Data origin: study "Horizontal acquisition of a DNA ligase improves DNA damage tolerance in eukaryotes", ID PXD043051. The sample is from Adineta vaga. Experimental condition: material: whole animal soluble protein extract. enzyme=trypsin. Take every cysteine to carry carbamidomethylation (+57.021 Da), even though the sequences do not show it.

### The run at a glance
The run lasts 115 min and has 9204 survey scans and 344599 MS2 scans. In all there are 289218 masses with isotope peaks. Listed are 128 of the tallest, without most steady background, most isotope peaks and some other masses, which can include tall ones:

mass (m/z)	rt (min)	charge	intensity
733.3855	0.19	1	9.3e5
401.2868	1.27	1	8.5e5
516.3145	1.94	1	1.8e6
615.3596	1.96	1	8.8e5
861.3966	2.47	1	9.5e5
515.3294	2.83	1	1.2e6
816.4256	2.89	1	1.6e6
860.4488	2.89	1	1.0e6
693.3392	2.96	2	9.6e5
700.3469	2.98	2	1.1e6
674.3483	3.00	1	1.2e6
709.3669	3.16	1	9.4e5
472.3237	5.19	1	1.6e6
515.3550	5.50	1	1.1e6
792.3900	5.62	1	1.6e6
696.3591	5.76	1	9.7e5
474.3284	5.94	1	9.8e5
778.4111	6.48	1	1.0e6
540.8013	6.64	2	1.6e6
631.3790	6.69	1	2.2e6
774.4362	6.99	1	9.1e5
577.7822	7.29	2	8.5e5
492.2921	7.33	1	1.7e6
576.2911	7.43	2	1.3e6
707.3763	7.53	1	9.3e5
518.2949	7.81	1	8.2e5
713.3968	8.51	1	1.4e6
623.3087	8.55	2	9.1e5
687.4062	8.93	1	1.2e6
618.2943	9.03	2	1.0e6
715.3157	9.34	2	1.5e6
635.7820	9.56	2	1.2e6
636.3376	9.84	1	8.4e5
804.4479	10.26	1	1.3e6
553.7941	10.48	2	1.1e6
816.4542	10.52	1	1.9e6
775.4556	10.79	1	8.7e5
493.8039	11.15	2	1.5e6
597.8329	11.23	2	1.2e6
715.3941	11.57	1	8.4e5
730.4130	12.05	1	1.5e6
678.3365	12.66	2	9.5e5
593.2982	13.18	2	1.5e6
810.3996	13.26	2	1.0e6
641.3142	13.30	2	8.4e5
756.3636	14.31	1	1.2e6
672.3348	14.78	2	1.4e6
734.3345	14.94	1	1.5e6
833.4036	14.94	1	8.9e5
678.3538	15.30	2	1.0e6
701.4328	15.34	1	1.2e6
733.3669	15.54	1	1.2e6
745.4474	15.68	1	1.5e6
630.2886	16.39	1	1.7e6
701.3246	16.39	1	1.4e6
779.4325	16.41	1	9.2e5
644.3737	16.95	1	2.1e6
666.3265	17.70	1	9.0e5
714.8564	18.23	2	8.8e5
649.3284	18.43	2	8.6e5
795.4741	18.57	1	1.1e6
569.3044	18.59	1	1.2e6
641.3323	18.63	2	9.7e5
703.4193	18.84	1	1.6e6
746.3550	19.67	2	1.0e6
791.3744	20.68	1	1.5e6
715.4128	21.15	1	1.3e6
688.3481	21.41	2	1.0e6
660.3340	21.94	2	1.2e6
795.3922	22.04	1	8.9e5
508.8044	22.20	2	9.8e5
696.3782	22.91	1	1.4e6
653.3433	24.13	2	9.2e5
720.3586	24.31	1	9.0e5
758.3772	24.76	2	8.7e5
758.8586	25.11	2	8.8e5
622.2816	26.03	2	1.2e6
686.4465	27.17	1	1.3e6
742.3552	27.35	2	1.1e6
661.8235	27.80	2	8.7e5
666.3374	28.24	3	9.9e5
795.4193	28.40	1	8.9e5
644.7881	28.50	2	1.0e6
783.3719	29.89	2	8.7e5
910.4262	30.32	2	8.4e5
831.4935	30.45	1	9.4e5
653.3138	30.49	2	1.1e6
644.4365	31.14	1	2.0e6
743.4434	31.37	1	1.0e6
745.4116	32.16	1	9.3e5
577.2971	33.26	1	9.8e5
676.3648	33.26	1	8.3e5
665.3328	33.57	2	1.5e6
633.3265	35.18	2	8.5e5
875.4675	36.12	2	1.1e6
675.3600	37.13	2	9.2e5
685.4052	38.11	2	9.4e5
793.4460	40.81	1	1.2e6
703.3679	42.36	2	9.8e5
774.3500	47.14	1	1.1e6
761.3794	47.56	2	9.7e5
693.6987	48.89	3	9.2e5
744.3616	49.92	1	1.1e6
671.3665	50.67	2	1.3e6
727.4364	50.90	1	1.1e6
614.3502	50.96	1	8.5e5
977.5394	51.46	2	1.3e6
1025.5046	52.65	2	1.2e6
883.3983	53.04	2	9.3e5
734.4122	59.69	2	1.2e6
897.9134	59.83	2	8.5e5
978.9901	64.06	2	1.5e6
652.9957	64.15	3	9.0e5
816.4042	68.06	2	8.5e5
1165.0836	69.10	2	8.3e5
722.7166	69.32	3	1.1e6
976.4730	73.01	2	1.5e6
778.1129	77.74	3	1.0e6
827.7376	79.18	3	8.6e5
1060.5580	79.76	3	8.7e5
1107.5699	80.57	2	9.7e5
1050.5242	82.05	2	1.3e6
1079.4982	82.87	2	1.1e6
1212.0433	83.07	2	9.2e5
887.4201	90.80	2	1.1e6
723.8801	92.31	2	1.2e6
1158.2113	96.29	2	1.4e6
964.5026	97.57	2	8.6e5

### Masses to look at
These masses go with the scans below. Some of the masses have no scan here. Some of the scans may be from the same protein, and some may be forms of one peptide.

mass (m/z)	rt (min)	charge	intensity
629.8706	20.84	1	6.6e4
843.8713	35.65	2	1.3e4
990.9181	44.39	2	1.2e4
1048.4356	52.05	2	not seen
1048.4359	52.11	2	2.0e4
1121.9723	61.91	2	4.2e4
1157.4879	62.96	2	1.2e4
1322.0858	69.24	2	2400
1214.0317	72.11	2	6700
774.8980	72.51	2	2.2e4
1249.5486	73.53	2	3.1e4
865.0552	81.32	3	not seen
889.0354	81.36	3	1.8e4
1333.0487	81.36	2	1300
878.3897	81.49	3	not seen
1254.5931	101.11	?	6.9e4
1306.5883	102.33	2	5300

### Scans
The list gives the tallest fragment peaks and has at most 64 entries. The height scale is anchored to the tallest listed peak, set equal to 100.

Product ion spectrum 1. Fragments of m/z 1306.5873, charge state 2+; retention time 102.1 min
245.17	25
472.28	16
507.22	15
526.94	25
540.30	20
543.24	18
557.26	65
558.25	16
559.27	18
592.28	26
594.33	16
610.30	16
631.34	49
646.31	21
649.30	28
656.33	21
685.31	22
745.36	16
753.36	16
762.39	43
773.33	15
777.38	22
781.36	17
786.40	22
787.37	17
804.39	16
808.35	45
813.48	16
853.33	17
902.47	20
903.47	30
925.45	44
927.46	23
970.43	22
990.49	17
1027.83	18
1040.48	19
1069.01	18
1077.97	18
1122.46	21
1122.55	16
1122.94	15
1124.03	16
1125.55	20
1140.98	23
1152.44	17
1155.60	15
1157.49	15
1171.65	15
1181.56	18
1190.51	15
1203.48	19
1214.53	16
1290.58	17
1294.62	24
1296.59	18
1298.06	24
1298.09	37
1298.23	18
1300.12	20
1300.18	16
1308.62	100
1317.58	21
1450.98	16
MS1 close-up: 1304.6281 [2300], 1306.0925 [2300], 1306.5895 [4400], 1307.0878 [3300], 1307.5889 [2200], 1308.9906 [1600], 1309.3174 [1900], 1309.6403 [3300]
Labelled peaks: none made
Peptide candidates: unassigned

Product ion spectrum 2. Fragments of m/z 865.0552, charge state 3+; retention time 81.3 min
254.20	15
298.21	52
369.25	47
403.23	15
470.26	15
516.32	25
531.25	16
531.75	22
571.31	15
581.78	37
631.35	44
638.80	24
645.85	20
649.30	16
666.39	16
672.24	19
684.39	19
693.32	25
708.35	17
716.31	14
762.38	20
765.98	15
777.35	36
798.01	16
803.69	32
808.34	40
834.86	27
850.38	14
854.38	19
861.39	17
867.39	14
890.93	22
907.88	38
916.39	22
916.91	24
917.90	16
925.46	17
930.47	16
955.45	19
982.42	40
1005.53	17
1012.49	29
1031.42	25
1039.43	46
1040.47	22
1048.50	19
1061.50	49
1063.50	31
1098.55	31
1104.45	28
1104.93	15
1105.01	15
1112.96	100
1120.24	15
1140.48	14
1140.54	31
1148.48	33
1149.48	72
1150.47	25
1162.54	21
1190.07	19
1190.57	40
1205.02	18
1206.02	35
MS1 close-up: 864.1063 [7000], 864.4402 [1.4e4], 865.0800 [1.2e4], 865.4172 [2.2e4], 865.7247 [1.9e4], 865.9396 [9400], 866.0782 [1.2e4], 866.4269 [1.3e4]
Labelled peaks: y6 (693.32); y7 (808.34); y10 (1061.50); y10++ (531.25); y11 (1162.54); y11++ (581.78); y12++ (638.80); y14++ (777.35); y15++ (834.86); y16++ (916.39); y18++ (1039.43); y19++ (1112.96); y20++ (1148.48); y21++ (1205.02); y21+++ (803.69); b3 (298.21); b4 (369.25); b5 (516.32); b6 (631.35); b7 (762.38); b8 (925.46); b9 (1040.47); y16-NH3++ (907.88); y19-NH3++ (1104.45); int(ALAF) (403.23)
Peptide candidates:
1. LALAFDMYDYNNTGT(-18.01)IDTNEMAK: good

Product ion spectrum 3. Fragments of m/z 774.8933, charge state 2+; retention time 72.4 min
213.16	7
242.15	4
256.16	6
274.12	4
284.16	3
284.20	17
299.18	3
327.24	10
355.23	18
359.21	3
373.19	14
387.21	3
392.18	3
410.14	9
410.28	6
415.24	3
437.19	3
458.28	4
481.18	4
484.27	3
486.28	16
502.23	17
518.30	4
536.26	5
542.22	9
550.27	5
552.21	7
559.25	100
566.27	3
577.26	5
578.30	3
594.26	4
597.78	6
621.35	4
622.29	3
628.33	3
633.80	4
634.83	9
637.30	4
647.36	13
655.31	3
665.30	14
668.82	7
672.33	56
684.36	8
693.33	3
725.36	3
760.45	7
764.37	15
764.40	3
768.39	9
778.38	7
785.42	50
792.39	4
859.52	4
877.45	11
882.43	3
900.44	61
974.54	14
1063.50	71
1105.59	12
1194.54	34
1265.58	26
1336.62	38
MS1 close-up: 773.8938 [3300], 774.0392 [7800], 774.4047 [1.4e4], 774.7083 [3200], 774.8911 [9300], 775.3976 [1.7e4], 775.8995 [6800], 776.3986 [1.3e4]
Labelled peaks: y4 (502.23); y5 (559.25); y6 (672.33); y7 (785.42); y8 (900.44); y9 (1063.50); y10 (1194.54); y10++ (597.78); y11 (1265.58); y12 (1336.62); y12++ (668.82); y13++ (725.36); b2 (213.16); b3 (284.20); b4 (355.23); b5 (486.28); b7 (764.37); b8 (877.45); y5-NH3 (542.22); y6-NH3 (655.31); y7-NH3 (768.39); y8-H2O (882.43); a5 (458.28); int(IAA) (256.16); int(AAM) (274.12); int(IAAM) (387.21); int(YDL) (392.18); int(MYD) (410.14); int(AMYD) (481.18)
Peptide candidates:
1. VIAAMYDLIGET(-18.01)DR: tentative
2. VIAAMYDLIGETD(-18.01)R: speculative
3. VIAAMYDLIGE(-18.01)TDR: speculative

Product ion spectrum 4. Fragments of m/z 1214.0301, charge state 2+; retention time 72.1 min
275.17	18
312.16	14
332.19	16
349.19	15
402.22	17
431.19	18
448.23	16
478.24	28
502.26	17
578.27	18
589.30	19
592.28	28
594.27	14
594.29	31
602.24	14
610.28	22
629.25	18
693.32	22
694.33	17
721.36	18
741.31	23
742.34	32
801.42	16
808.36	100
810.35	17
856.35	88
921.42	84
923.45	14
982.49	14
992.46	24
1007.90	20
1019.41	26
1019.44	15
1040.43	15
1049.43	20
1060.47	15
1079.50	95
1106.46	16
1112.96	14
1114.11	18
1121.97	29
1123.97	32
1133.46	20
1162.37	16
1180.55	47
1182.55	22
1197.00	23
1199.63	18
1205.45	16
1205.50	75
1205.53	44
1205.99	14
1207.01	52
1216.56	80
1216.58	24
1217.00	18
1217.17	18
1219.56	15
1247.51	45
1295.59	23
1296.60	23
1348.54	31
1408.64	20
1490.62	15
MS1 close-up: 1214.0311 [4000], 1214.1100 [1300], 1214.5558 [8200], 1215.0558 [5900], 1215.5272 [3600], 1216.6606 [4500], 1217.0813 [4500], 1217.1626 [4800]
Compared with scan 2, the neutral mass is about 166.10 Da lighter. Shared peaks include that scan's y6 and y7. Moved by the same mass, divided by the ion's charge: scan 2's y21++ to 1121.97 (y19++ here).
Labelled peaks: y3 (349.19); y4 (478.24); y5 (592.28); y6 (693.32); y7 (808.36); y8 (921.42); y10 (1079.50); y11 (1180.55); y13 (1408.64); y19++ (1121.97); b3 (332.19); b5 (578.27); b6 (741.31); b7 (856.35); b8 (1019.41); b9 (1133.46); b10 (1247.51); b11 (1348.54); y19-H2O++ (1112.96); parent-NH3++ (1205.50)
Peptide candidates:
1. LAFDMYDYNNTGTIDTNEMAK: firm

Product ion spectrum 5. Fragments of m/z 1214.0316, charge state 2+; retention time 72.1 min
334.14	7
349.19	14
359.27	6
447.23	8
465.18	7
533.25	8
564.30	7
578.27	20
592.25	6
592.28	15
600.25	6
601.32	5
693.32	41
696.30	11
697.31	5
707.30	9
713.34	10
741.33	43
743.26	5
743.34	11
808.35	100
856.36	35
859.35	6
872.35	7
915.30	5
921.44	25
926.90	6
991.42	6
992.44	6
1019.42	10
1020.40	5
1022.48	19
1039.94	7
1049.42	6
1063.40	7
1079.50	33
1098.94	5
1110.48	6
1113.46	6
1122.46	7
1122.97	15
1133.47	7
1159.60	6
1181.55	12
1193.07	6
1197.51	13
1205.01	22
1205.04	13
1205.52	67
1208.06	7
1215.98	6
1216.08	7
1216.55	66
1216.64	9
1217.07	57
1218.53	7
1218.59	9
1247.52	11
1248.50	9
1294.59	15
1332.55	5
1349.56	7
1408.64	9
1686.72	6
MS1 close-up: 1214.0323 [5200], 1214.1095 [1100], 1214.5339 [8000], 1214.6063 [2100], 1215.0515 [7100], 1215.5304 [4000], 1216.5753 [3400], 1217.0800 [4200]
Same precursor as scan 4 and at about the same time. The peaks in common include that scan's b10, y3, y5, y6, y7, y8, y10 and y13.
Labelled peaks: y3 (349.19); y5 (592.28); y6 (693.32); y7 (808.35); y8 (921.44); y9 (1022.48); y10 (1079.50); y12 (1294.59); y13 (1408.64); y15 (1686.72); b4 (447.23); b5 (578.27); b6 (741.33); b7 (856.36); b8 (1019.42); b9 (1133.47); b10 (1247.52); y13-NH3++ (696.30); y18-NH3++ (1039.94); y19-NH3++ (1113.46); a8 (991.42); parent-H2O++ (1205.01); parent-NH3++ (1205.52); int(AFD) (334.14); int(AFDM) (465.18)
Peptide candidates:
1. LAFDMYDYNNTGTIDTNEMAK: firm

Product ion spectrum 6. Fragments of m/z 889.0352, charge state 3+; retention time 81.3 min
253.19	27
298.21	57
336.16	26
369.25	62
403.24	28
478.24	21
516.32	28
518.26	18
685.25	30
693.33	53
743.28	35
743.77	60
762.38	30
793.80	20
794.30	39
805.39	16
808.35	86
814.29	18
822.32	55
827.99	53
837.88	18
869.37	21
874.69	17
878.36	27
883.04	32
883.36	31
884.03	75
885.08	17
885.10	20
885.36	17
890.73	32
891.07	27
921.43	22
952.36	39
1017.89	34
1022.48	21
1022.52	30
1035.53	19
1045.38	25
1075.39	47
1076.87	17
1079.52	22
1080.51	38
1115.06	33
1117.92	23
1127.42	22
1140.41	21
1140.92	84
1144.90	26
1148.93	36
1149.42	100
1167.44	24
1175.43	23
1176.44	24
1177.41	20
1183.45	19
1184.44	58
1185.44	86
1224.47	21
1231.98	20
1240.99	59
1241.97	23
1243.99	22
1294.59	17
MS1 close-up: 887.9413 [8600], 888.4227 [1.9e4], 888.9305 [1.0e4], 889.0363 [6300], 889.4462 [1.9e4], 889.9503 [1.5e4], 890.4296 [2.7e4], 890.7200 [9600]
Against scan 2, the neutral mass is about 71.94 Da heavier. Shared peaks include that scan's b3, b4, b5, y6 and y7. Shifted by that mass, divided by the ion's charge: scan 2's y18++ to 1075.39, y19++ to 1148.93, y20++ to 1184.44, y21++ to 1240.99.
Labelled peaks: y4 (478.24); y6 (693.33); y7 (808.35); y8 (921.43); y9 (1022.48); y10 (1079.52); y12 (1294.59); y17++ (1017.89); y18++ (1075.39); y19++ (1148.93); y20++ (1184.44); y21++ (1240.99); b3 (298.21); b4 (369.25); b5 (516.32); y19-NH3++ (1140.41); y20-H2O++ (1175.43); y21-H2O++ (1231.98); parent-H2O+++ (883.04); parent-NH3+++ (883.36)
Peptide candidates:
1. LALAFDM(+15.99)YDYNNTGTIDTNEMAK with a calcium ion in place of two protons (+37.947 Da) (unlocalised): good

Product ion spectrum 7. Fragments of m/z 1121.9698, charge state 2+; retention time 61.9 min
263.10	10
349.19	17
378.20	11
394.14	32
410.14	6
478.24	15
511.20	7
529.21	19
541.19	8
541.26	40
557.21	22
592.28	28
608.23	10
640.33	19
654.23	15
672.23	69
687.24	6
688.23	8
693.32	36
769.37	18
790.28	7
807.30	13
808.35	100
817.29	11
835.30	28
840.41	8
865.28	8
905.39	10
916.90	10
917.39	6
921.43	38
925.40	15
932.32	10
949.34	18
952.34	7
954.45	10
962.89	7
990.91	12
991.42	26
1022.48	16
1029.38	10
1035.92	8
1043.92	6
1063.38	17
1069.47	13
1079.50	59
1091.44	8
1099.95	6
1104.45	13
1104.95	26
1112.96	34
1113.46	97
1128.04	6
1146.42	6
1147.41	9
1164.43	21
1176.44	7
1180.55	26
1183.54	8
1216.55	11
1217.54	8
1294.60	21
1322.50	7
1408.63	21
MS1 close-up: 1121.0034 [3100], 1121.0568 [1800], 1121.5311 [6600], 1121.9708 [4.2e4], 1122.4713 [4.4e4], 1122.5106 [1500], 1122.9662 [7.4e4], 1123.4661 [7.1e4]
Compared with scan 4, the neutral mass is about 184.12 Da lighter. The peaks in common include that scan's y4, y5, y6, y7, y8, y10, y11 and y13. Shifted by that mass: scan 4's b5 to 394.14 (b3 here), b7 to 672.23 (b5 here), b8 to 835.30 (b6 here), b9 to 949.34 (b7 here), b10 to 1063.38 (b8 here).
Labelled peaks: y3 (349.19); y4 (478.24); y5 (592.28); y6 (693.32); y7 (808.35); y8 (921.43); y9 (1022.48); y10 (1079.50); y11 (1180.55); y12 (1294.60); y13 (1408.63); y16++ (925.40); y17++ (990.91); b2 (263.10); b3 (394.14); b4 (557.21); b5 (672.23); b6 (835.30); b7 (949.34); b8 (1063.38); b9 (1164.43); b11 (1322.50); y16-NH3++ (916.90); b5-H2O (654.23); b6-H2O (817.29); b7-NH3 (932.32); b9-H2O (1146.42); b9-NH3 (1147.41); a4 (529.21); a6 (807.30); parent-H2O++ (1112.96); parent-NH3++ (1113.46); int(DMY) (410.14); y17++ M+1 (991.42)
Peptide candidates:
1. FDMYDYNNTGTIDTNEMAK: firm

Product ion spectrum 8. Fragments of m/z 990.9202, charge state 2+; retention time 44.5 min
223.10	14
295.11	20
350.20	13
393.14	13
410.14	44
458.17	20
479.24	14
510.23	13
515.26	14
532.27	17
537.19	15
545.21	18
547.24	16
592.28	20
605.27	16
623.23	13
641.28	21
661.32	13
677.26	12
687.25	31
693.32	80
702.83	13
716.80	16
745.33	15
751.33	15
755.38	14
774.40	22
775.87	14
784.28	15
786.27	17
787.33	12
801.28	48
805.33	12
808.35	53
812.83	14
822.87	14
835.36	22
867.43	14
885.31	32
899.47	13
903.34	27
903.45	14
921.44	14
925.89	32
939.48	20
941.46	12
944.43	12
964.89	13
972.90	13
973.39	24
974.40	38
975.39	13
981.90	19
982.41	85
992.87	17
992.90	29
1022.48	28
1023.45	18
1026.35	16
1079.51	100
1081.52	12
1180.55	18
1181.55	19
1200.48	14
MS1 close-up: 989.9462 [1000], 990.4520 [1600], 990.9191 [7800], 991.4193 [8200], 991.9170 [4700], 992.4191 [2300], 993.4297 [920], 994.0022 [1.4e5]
Compared with scan 7, this peptide measures about 262.10 Da lighter. The peaks in common include scan 7's y5, y6, y7, y8, y9, y10 and y11. Shifted by that mass: scan 7's b4 to 295.11 (b2 here), b5 to 410.14 (b3 here), b7 to 687.25 (b5 here), b8 to 801.28 (b6 here).
Labelled peaks: y5 (592.28); y6 (693.32); y7 (808.35); y8 (921.44); y9 (1022.48); y10 (1079.51); y11 (1180.55); b2 (295.11); b3 (410.14); b5 (687.25); b6 (801.28); y15-NH3++ (835.36); b7-NH3 (885.31); parent-H2O++ (981.90); parent-NH3++ (982.41); y11 M+1 (1181.55)
Peptide candidates:
1. MYDYNNTGTIDTNEMAK: firm

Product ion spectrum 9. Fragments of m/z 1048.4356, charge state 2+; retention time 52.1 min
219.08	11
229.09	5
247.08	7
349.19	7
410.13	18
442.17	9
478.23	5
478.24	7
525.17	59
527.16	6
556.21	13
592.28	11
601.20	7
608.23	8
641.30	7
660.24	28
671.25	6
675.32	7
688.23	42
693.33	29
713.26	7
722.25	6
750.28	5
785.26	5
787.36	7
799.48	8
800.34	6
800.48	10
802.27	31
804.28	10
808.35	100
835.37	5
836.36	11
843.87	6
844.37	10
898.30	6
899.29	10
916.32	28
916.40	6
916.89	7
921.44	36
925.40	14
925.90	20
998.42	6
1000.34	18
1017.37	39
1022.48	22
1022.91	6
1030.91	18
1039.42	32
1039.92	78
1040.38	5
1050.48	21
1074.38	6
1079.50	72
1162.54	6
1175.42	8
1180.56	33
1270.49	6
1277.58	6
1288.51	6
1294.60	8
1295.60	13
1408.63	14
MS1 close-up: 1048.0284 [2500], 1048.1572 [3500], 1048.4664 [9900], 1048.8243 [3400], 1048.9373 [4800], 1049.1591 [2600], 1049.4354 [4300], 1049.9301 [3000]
Compared with scan 8, this peptide measures about 115.03 Da heavier. Recurring here: scan 8's y5, y6, y7, y8, y9, y10 and y11. Shifted by that mass: that scan's b2 to 410.13 (b3 here), b3 to 525.17 (b4 here), b5 to 802.27 (b6 here), b6 to 916.32 (b7 here).
Labelled peaks: y3 (349.19); y4 (478.23); y5 (592.28); y6 (693.33); y7 (808.35); y8 (921.44); y9 (1022.48); y10 (1079.50); y11 (1180.56); y12 (1294.60); y13 (1408.63); y15++ (843.87); y16++ (925.40); b2 (247.08); b3 (410.13); b4 (525.17); b5 (688.23); b6 (802.27); b7 (916.32); b8 (1017.37); b9 (1074.38); b10 (1175.42); b11 (1288.51); y6-H2O (675.32); y11-H2O (1162.54); y12-NH3 (1277.58); y15-NH3++ (835.37); y16-H2O++ (916.40); y16-NH3++ (916.89); b6-NH3 (785.26); b7-H2O (898.30); b7-NH3 (899.29); b8-NH3 (1000.34); b11-H2O (1270.49); a2 (219.08); a5 (660.24); parent-H2O++ (1039.42); parent-NH3++ (1039.92); int(NN) (229.09); int(YDYN) (556.21); y15++ M+1 (844.37); y16++ M+1 (925.90)
Peptide candidates:
1. DMYDYNNTGTIDTNEMAK: firm

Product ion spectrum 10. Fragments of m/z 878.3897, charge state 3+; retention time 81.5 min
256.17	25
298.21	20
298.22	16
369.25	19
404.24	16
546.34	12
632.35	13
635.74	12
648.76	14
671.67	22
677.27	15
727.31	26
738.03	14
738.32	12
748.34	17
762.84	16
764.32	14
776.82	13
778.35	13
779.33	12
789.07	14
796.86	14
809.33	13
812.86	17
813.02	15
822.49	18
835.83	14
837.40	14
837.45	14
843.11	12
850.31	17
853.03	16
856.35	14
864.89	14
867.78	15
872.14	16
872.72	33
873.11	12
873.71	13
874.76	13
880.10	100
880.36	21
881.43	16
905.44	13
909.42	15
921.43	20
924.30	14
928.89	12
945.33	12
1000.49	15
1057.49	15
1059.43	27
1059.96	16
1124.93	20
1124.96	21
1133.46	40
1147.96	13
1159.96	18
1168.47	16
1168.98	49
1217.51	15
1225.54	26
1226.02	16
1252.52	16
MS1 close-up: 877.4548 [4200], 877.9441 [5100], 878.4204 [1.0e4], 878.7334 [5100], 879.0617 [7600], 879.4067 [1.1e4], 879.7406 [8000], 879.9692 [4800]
Labelled peaks: none made
Peptide candidates: no confident match

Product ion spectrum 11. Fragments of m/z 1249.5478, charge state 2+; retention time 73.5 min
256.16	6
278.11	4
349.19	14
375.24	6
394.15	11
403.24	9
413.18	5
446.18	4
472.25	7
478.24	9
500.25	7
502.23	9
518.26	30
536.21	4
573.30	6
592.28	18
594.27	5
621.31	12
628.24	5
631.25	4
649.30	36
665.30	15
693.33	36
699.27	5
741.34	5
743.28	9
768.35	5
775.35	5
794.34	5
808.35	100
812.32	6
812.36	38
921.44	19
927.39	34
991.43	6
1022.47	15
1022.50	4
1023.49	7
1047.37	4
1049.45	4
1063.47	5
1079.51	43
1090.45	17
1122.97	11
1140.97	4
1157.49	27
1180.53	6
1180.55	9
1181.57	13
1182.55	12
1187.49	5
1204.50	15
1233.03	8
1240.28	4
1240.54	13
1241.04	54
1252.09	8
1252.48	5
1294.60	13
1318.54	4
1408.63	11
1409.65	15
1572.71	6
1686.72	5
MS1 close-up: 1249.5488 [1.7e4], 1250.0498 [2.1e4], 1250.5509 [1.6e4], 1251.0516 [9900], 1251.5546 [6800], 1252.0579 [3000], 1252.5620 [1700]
Relative to scan 5, this peptide measures about 71.03 Da heavier. Recurring here: scan 5's y6, y7, y8, y9, y10, y12, y13 and y15. Moved by the same mass: scan 5's b4 to 518.26 (b5 here), b5 to 649.30 (b6 here), b6 to 812.36 (b7 here), b7 to 927.39 (b8 here), b8 to 1090.45 (b9 here).
Labelled peaks: y3 (349.19); y4 (478.24); y5 (592.28); y6 (693.33); y7 (808.35); y8 (921.44); y9 (1022.47); y10 (1079.51); y11 (1180.55); y12 (1294.60); y13 (1408.63); y15 (1686.72); y20++ (1157.49); b3 (256.16); b4 (403.24); b5 (518.26); b6 (649.30); b7 (812.36); b8 (927.39); b9 (1090.45); b10 (1204.50); b11 (1318.54); b5-H2O (500.25); b7-H2O (794.34); b10-NH3 (1187.49); a4 (375.24); a6 (621.31); parent-H2O++ (1240.54); parent-NH3++ (1241.04); int(YN) (278.11); int(FDM) (394.15); y11 M+1 (1181.57); y13 M+1 (1409.65)
Peptide candidates:
1. ALAFDMYDYNNTGTIDTNEMAK: firm

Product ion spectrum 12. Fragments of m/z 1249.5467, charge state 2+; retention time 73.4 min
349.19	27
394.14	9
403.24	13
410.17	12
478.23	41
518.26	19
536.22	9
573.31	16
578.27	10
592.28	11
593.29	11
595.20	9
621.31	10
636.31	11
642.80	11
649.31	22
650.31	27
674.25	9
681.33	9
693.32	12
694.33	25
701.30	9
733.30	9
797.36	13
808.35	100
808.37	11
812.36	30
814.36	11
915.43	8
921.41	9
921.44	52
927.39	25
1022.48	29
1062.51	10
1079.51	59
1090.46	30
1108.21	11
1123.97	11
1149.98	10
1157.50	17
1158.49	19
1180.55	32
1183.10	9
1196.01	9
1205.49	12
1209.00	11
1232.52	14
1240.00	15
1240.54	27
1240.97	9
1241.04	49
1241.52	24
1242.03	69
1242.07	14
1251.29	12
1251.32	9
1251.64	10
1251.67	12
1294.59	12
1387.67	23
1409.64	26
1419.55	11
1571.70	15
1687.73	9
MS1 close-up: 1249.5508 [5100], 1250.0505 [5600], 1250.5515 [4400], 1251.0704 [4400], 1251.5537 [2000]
Same precursor as scan 11 and at about the same time. The peaks in common include scan 11's y6, y7, y8, y9, y10, y11, y12 and y20++.
Labelled peaks: y3 (349.19); y4 (478.23); y5 (592.28); y6 (693.32); y7 (808.35); y8 (921.44); y9 (1022.48); y10 (1079.51); y11 (1180.55); y12 (1294.59); y14 (1571.70); y20++ (1157.50); b4 (403.24); b5 (518.26); b6 (649.31); b7 (812.36); b8 (927.39); b9 (1090.46); parent-H2O++ (1240.54); parent-NH3++ (1241.04); int(FDM) (394.14)
Peptide candidates:
1. ALAFDMYDYNNTGTIDTNEMAK: firm

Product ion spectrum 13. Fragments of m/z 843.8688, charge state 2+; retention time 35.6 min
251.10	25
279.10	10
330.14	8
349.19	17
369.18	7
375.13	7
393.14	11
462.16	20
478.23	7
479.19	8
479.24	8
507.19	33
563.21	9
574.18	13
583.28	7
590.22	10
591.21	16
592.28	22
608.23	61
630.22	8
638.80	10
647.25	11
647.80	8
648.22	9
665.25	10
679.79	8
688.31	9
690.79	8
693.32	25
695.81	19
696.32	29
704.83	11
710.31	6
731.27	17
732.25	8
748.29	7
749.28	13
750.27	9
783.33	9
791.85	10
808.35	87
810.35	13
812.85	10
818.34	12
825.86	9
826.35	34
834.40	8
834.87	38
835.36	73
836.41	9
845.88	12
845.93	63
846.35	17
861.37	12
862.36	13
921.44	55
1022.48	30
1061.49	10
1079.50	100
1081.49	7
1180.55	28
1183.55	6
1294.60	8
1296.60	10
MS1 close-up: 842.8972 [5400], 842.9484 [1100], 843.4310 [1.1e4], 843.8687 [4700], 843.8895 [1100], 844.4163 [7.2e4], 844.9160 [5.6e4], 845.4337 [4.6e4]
Against scan 8, the neutral mass is about 294.10 Da lighter. Recurring here: scan 8's y5, y6, y7, y8, y9, y10 and y11. Moved by the same mass: scan 8's b5 to 393.14 (b3 here), b6 to 507.19 (b4 here).
Labelled peaks: y3 (349.19); y4 (478.23); y5 (592.28); y6 (693.32); y7 (808.35); y8 (921.44); y9 (1022.48); y10 (1079.50); y11 (1180.55); y12 (1294.60); y12++ (647.80); y13++ (704.83); b2 (279.10); b3 (393.14); b4 (507.19); b5 (608.23); b6 (665.25); y10-H2O (1061.49); y12-H2O++ (638.80); y13-H2O++ (695.81); y13-NH3++ (696.32); b3-H2O (375.13); b5-H2O (590.22); b5-NH3 (591.21); b6-H2O (647.25); b6-NH3 (648.22); b7-H2O (748.29); b7-NH3 (749.28); b8-H2O (861.37); b8-NH3 (862.36); a2 (251.10); parent-H2O++ (834.87); parent-NH3++ (835.36); int(NNT) (330.14)
Peptide candidates:
1. DYNNTGTIDTNEMAK: firm

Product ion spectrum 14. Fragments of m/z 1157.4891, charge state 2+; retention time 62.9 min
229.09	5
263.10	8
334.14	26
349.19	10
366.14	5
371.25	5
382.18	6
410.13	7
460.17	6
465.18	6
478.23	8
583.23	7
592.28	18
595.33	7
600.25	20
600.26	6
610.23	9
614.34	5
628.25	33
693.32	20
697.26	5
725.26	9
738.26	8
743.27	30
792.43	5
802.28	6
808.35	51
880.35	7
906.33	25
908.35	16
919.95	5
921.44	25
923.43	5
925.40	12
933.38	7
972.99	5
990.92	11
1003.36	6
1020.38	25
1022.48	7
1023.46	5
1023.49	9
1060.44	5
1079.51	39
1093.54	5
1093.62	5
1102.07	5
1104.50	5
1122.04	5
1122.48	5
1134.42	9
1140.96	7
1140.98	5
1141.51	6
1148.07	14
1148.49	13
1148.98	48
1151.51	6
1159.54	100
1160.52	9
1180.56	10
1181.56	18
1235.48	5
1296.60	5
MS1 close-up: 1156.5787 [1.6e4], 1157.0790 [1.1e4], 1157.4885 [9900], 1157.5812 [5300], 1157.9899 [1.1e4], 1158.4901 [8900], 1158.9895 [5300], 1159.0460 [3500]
Relative to scan 7, this peptide measures about 71.04 Da heavier. Recurring here: that scan's y6, y7, y8, y9, y10, y11, y16++ and y17++. Shifted by that mass: scan 7's b2 to 334.14 (b3 here), b3 to 465.18 (b4 here), b4 to 628.25 (b5 here), b5 to 743.27 (b6 here), b6 to 906.33 (b7 here).
Labelled peaks: y3 (349.19); y4 (478.23); y5 (592.28); y6 (693.32); y7 (808.35); y8 (921.44); y9 (1022.48); y10 (1079.51); y11 (1180.56); y16++ (925.40); y17++ (990.92); b3 (334.14); b4 (465.18); b5 (628.25); b6 (743.27); b7 (906.33); b8 (1020.38); b9 (1134.42); b10 (1235.48); b5-H2O (610.23); b6-H2O (725.26); b8-NH3 (1003.36); a5 (600.25); parent-H2O++ (1148.49); parent-NH3++ (1148.98); int(NN) (229.09); int(FD) (263.10); int(DTNE) (460.17)
Peptide candidates:
1. AFDMYDYNNTGTIDTNEMAK: firm

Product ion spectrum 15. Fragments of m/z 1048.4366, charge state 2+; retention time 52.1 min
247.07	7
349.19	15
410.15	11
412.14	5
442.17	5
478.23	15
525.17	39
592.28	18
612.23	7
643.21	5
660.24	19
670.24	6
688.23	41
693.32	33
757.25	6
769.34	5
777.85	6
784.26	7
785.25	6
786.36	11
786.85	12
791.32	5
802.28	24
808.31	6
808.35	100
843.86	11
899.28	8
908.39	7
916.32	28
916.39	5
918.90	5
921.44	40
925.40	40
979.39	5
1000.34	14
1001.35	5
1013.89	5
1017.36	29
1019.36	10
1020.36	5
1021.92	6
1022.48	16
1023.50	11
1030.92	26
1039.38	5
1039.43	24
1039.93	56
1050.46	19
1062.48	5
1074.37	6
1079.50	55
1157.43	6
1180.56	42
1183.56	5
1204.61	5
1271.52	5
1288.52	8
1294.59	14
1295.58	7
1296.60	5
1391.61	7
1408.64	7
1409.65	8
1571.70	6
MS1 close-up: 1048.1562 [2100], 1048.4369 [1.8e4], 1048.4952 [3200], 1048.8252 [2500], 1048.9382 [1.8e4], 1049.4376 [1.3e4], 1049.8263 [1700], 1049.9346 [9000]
The same precursor as scan 9 and at about the same time. Shared peaks include that scan's y8, y9, y10, y11, y12, y13, y15++ and y16++.
Labelled peaks: y3 (349.19); y4 (478.23); y5 (592.28); y6 (693.32); y7 (808.35); y8 (921.44); y9 (1022.48); y10 (1079.50); y11 (1180.56); y12 (1294.59); y13 (1408.64); y14 (1571.70); y14++ (786.36); y15++ (843.86); y16++ (925.40); b2 (247.07); b3 (410.15); b4 (525.17); b5 (688.23); b6 (802.28); b7 (916.32); b8 (1017.36); b9 (1074.37); b11 (1288.52); y7-NH3 (791.32); y10-NH3 (1062.48); y13-NH3 (1391.61); y14-NH3++ (777.85); y16-H2O++ (916.39); b6-H2O (784.26); b6-NH3 (785.25); b7-NH3 (899.28); b8-NH3 (1000.34); b10-H2O (1157.43); a5 (660.24); parent-H2O++ (1039.43); parent-NH3++ (1039.93)
Peptide candidates:
1. DMYDYNNTGTIDTNEMAK: firm

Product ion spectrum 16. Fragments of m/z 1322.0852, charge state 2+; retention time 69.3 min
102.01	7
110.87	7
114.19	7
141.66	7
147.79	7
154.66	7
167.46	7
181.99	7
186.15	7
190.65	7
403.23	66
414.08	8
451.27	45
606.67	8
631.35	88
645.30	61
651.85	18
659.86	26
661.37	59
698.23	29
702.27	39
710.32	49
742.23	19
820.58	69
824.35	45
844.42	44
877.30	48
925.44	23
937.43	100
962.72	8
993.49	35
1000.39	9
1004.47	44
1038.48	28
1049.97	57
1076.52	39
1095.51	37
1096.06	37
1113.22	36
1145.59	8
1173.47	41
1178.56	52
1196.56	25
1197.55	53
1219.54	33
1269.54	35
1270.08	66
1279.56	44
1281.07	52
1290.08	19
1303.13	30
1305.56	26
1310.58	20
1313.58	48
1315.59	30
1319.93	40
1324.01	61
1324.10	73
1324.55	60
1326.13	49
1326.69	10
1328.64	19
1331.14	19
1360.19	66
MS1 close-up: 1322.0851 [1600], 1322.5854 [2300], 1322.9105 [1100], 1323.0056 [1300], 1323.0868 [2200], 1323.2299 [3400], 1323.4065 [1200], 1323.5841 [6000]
Labelled peaks: y7 (824.35); y8 (937.43); y9 (1038.48); y10 (1095.51); y11 (1196.56); y12 (1310.58); y20++ (1173.47); b6 (631.35); b10 (1219.54); parent-CH4SO++ (1290.08); parent-NH3++ (1313.58)
Peptide candidates:
1. LALAFDM(+15.99)YDYNNTGTIDTNEM(+15.99)AK: good

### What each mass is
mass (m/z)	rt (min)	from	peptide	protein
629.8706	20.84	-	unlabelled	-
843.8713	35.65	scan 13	DYNNTGTIDTNEMAK	EF-hand domain-containing protein (A0A813V7W7)
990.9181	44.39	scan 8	MYDYNNTGTIDTNEMAK	EF-hand domain-containing protein (A0A813V7W7)
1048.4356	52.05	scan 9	DMYDYNNTGTIDTNEMAK	EF-hand domain-containing protein (A0A813V7W7)
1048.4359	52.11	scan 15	DMYDYNNTGTIDTNEMAK	EF-hand domain-containing protein (A0A813V7W7)
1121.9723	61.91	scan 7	FDMYDYNNTGTIDTNEMAK	EF-hand domain-containing protein (A0A813V7W7)
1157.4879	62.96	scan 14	AFDMYDYNNTGTIDTNEMAK	EF-hand domain-containing protein (A0A813V7W7)
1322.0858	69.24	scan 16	LALAFDM(+15.99)YDYNNTGTIDTNEM(+15.99)AK	EF-hand domain-containing protein (A0A813V7W7)
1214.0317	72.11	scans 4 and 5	LAFDMYDYNNTGTIDTNEMAK	EF-hand domain-containing protein (A0A813V7W7)
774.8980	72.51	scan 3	VIAAMYDLIGET(-18.01)DR (site uncertain)	EF-hand domain-containing protein (A0A813V7W7)
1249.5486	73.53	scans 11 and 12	ALAFDMYDYNNTGTIDTNEMAK	EF-hand domain-containing protein (A0A813V7W7)
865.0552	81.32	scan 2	LALAFDMYDYNNTGT(-18.01)IDTNEMAK	EF-hand domain-containing protein (A0A813V7W7)
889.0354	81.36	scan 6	LALAFDM(+15.99)YDYNNTGTIDTNEMAK and a calcium ion in place of two protons (+37.947 Da), position not fixed by the fragments	EF-hand domain-containing protein (A0A813V7W7)
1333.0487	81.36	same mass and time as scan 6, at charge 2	LALAFDM(+15.99)YDYNNTGTIDTNEMAK and a calcium ion in place of two protons (+37.947 Da), position not fixed by the fragments	EF-hand domain-containing protein (A0A813V7W7)
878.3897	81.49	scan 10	unlabelled	-
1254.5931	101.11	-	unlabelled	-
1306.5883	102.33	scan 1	unlabelled	-

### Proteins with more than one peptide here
- Scans 2, 3, 4, 5, 6, 7, 8, 9, 11, 12, 13, 14, 15 and 16: 9 peptides of EF-hand domain-containing protein (EDS130_LOCUS6691, A0A813V7W7, Adineta ricciae). These scans cover residues 107-143 of its 214 residues.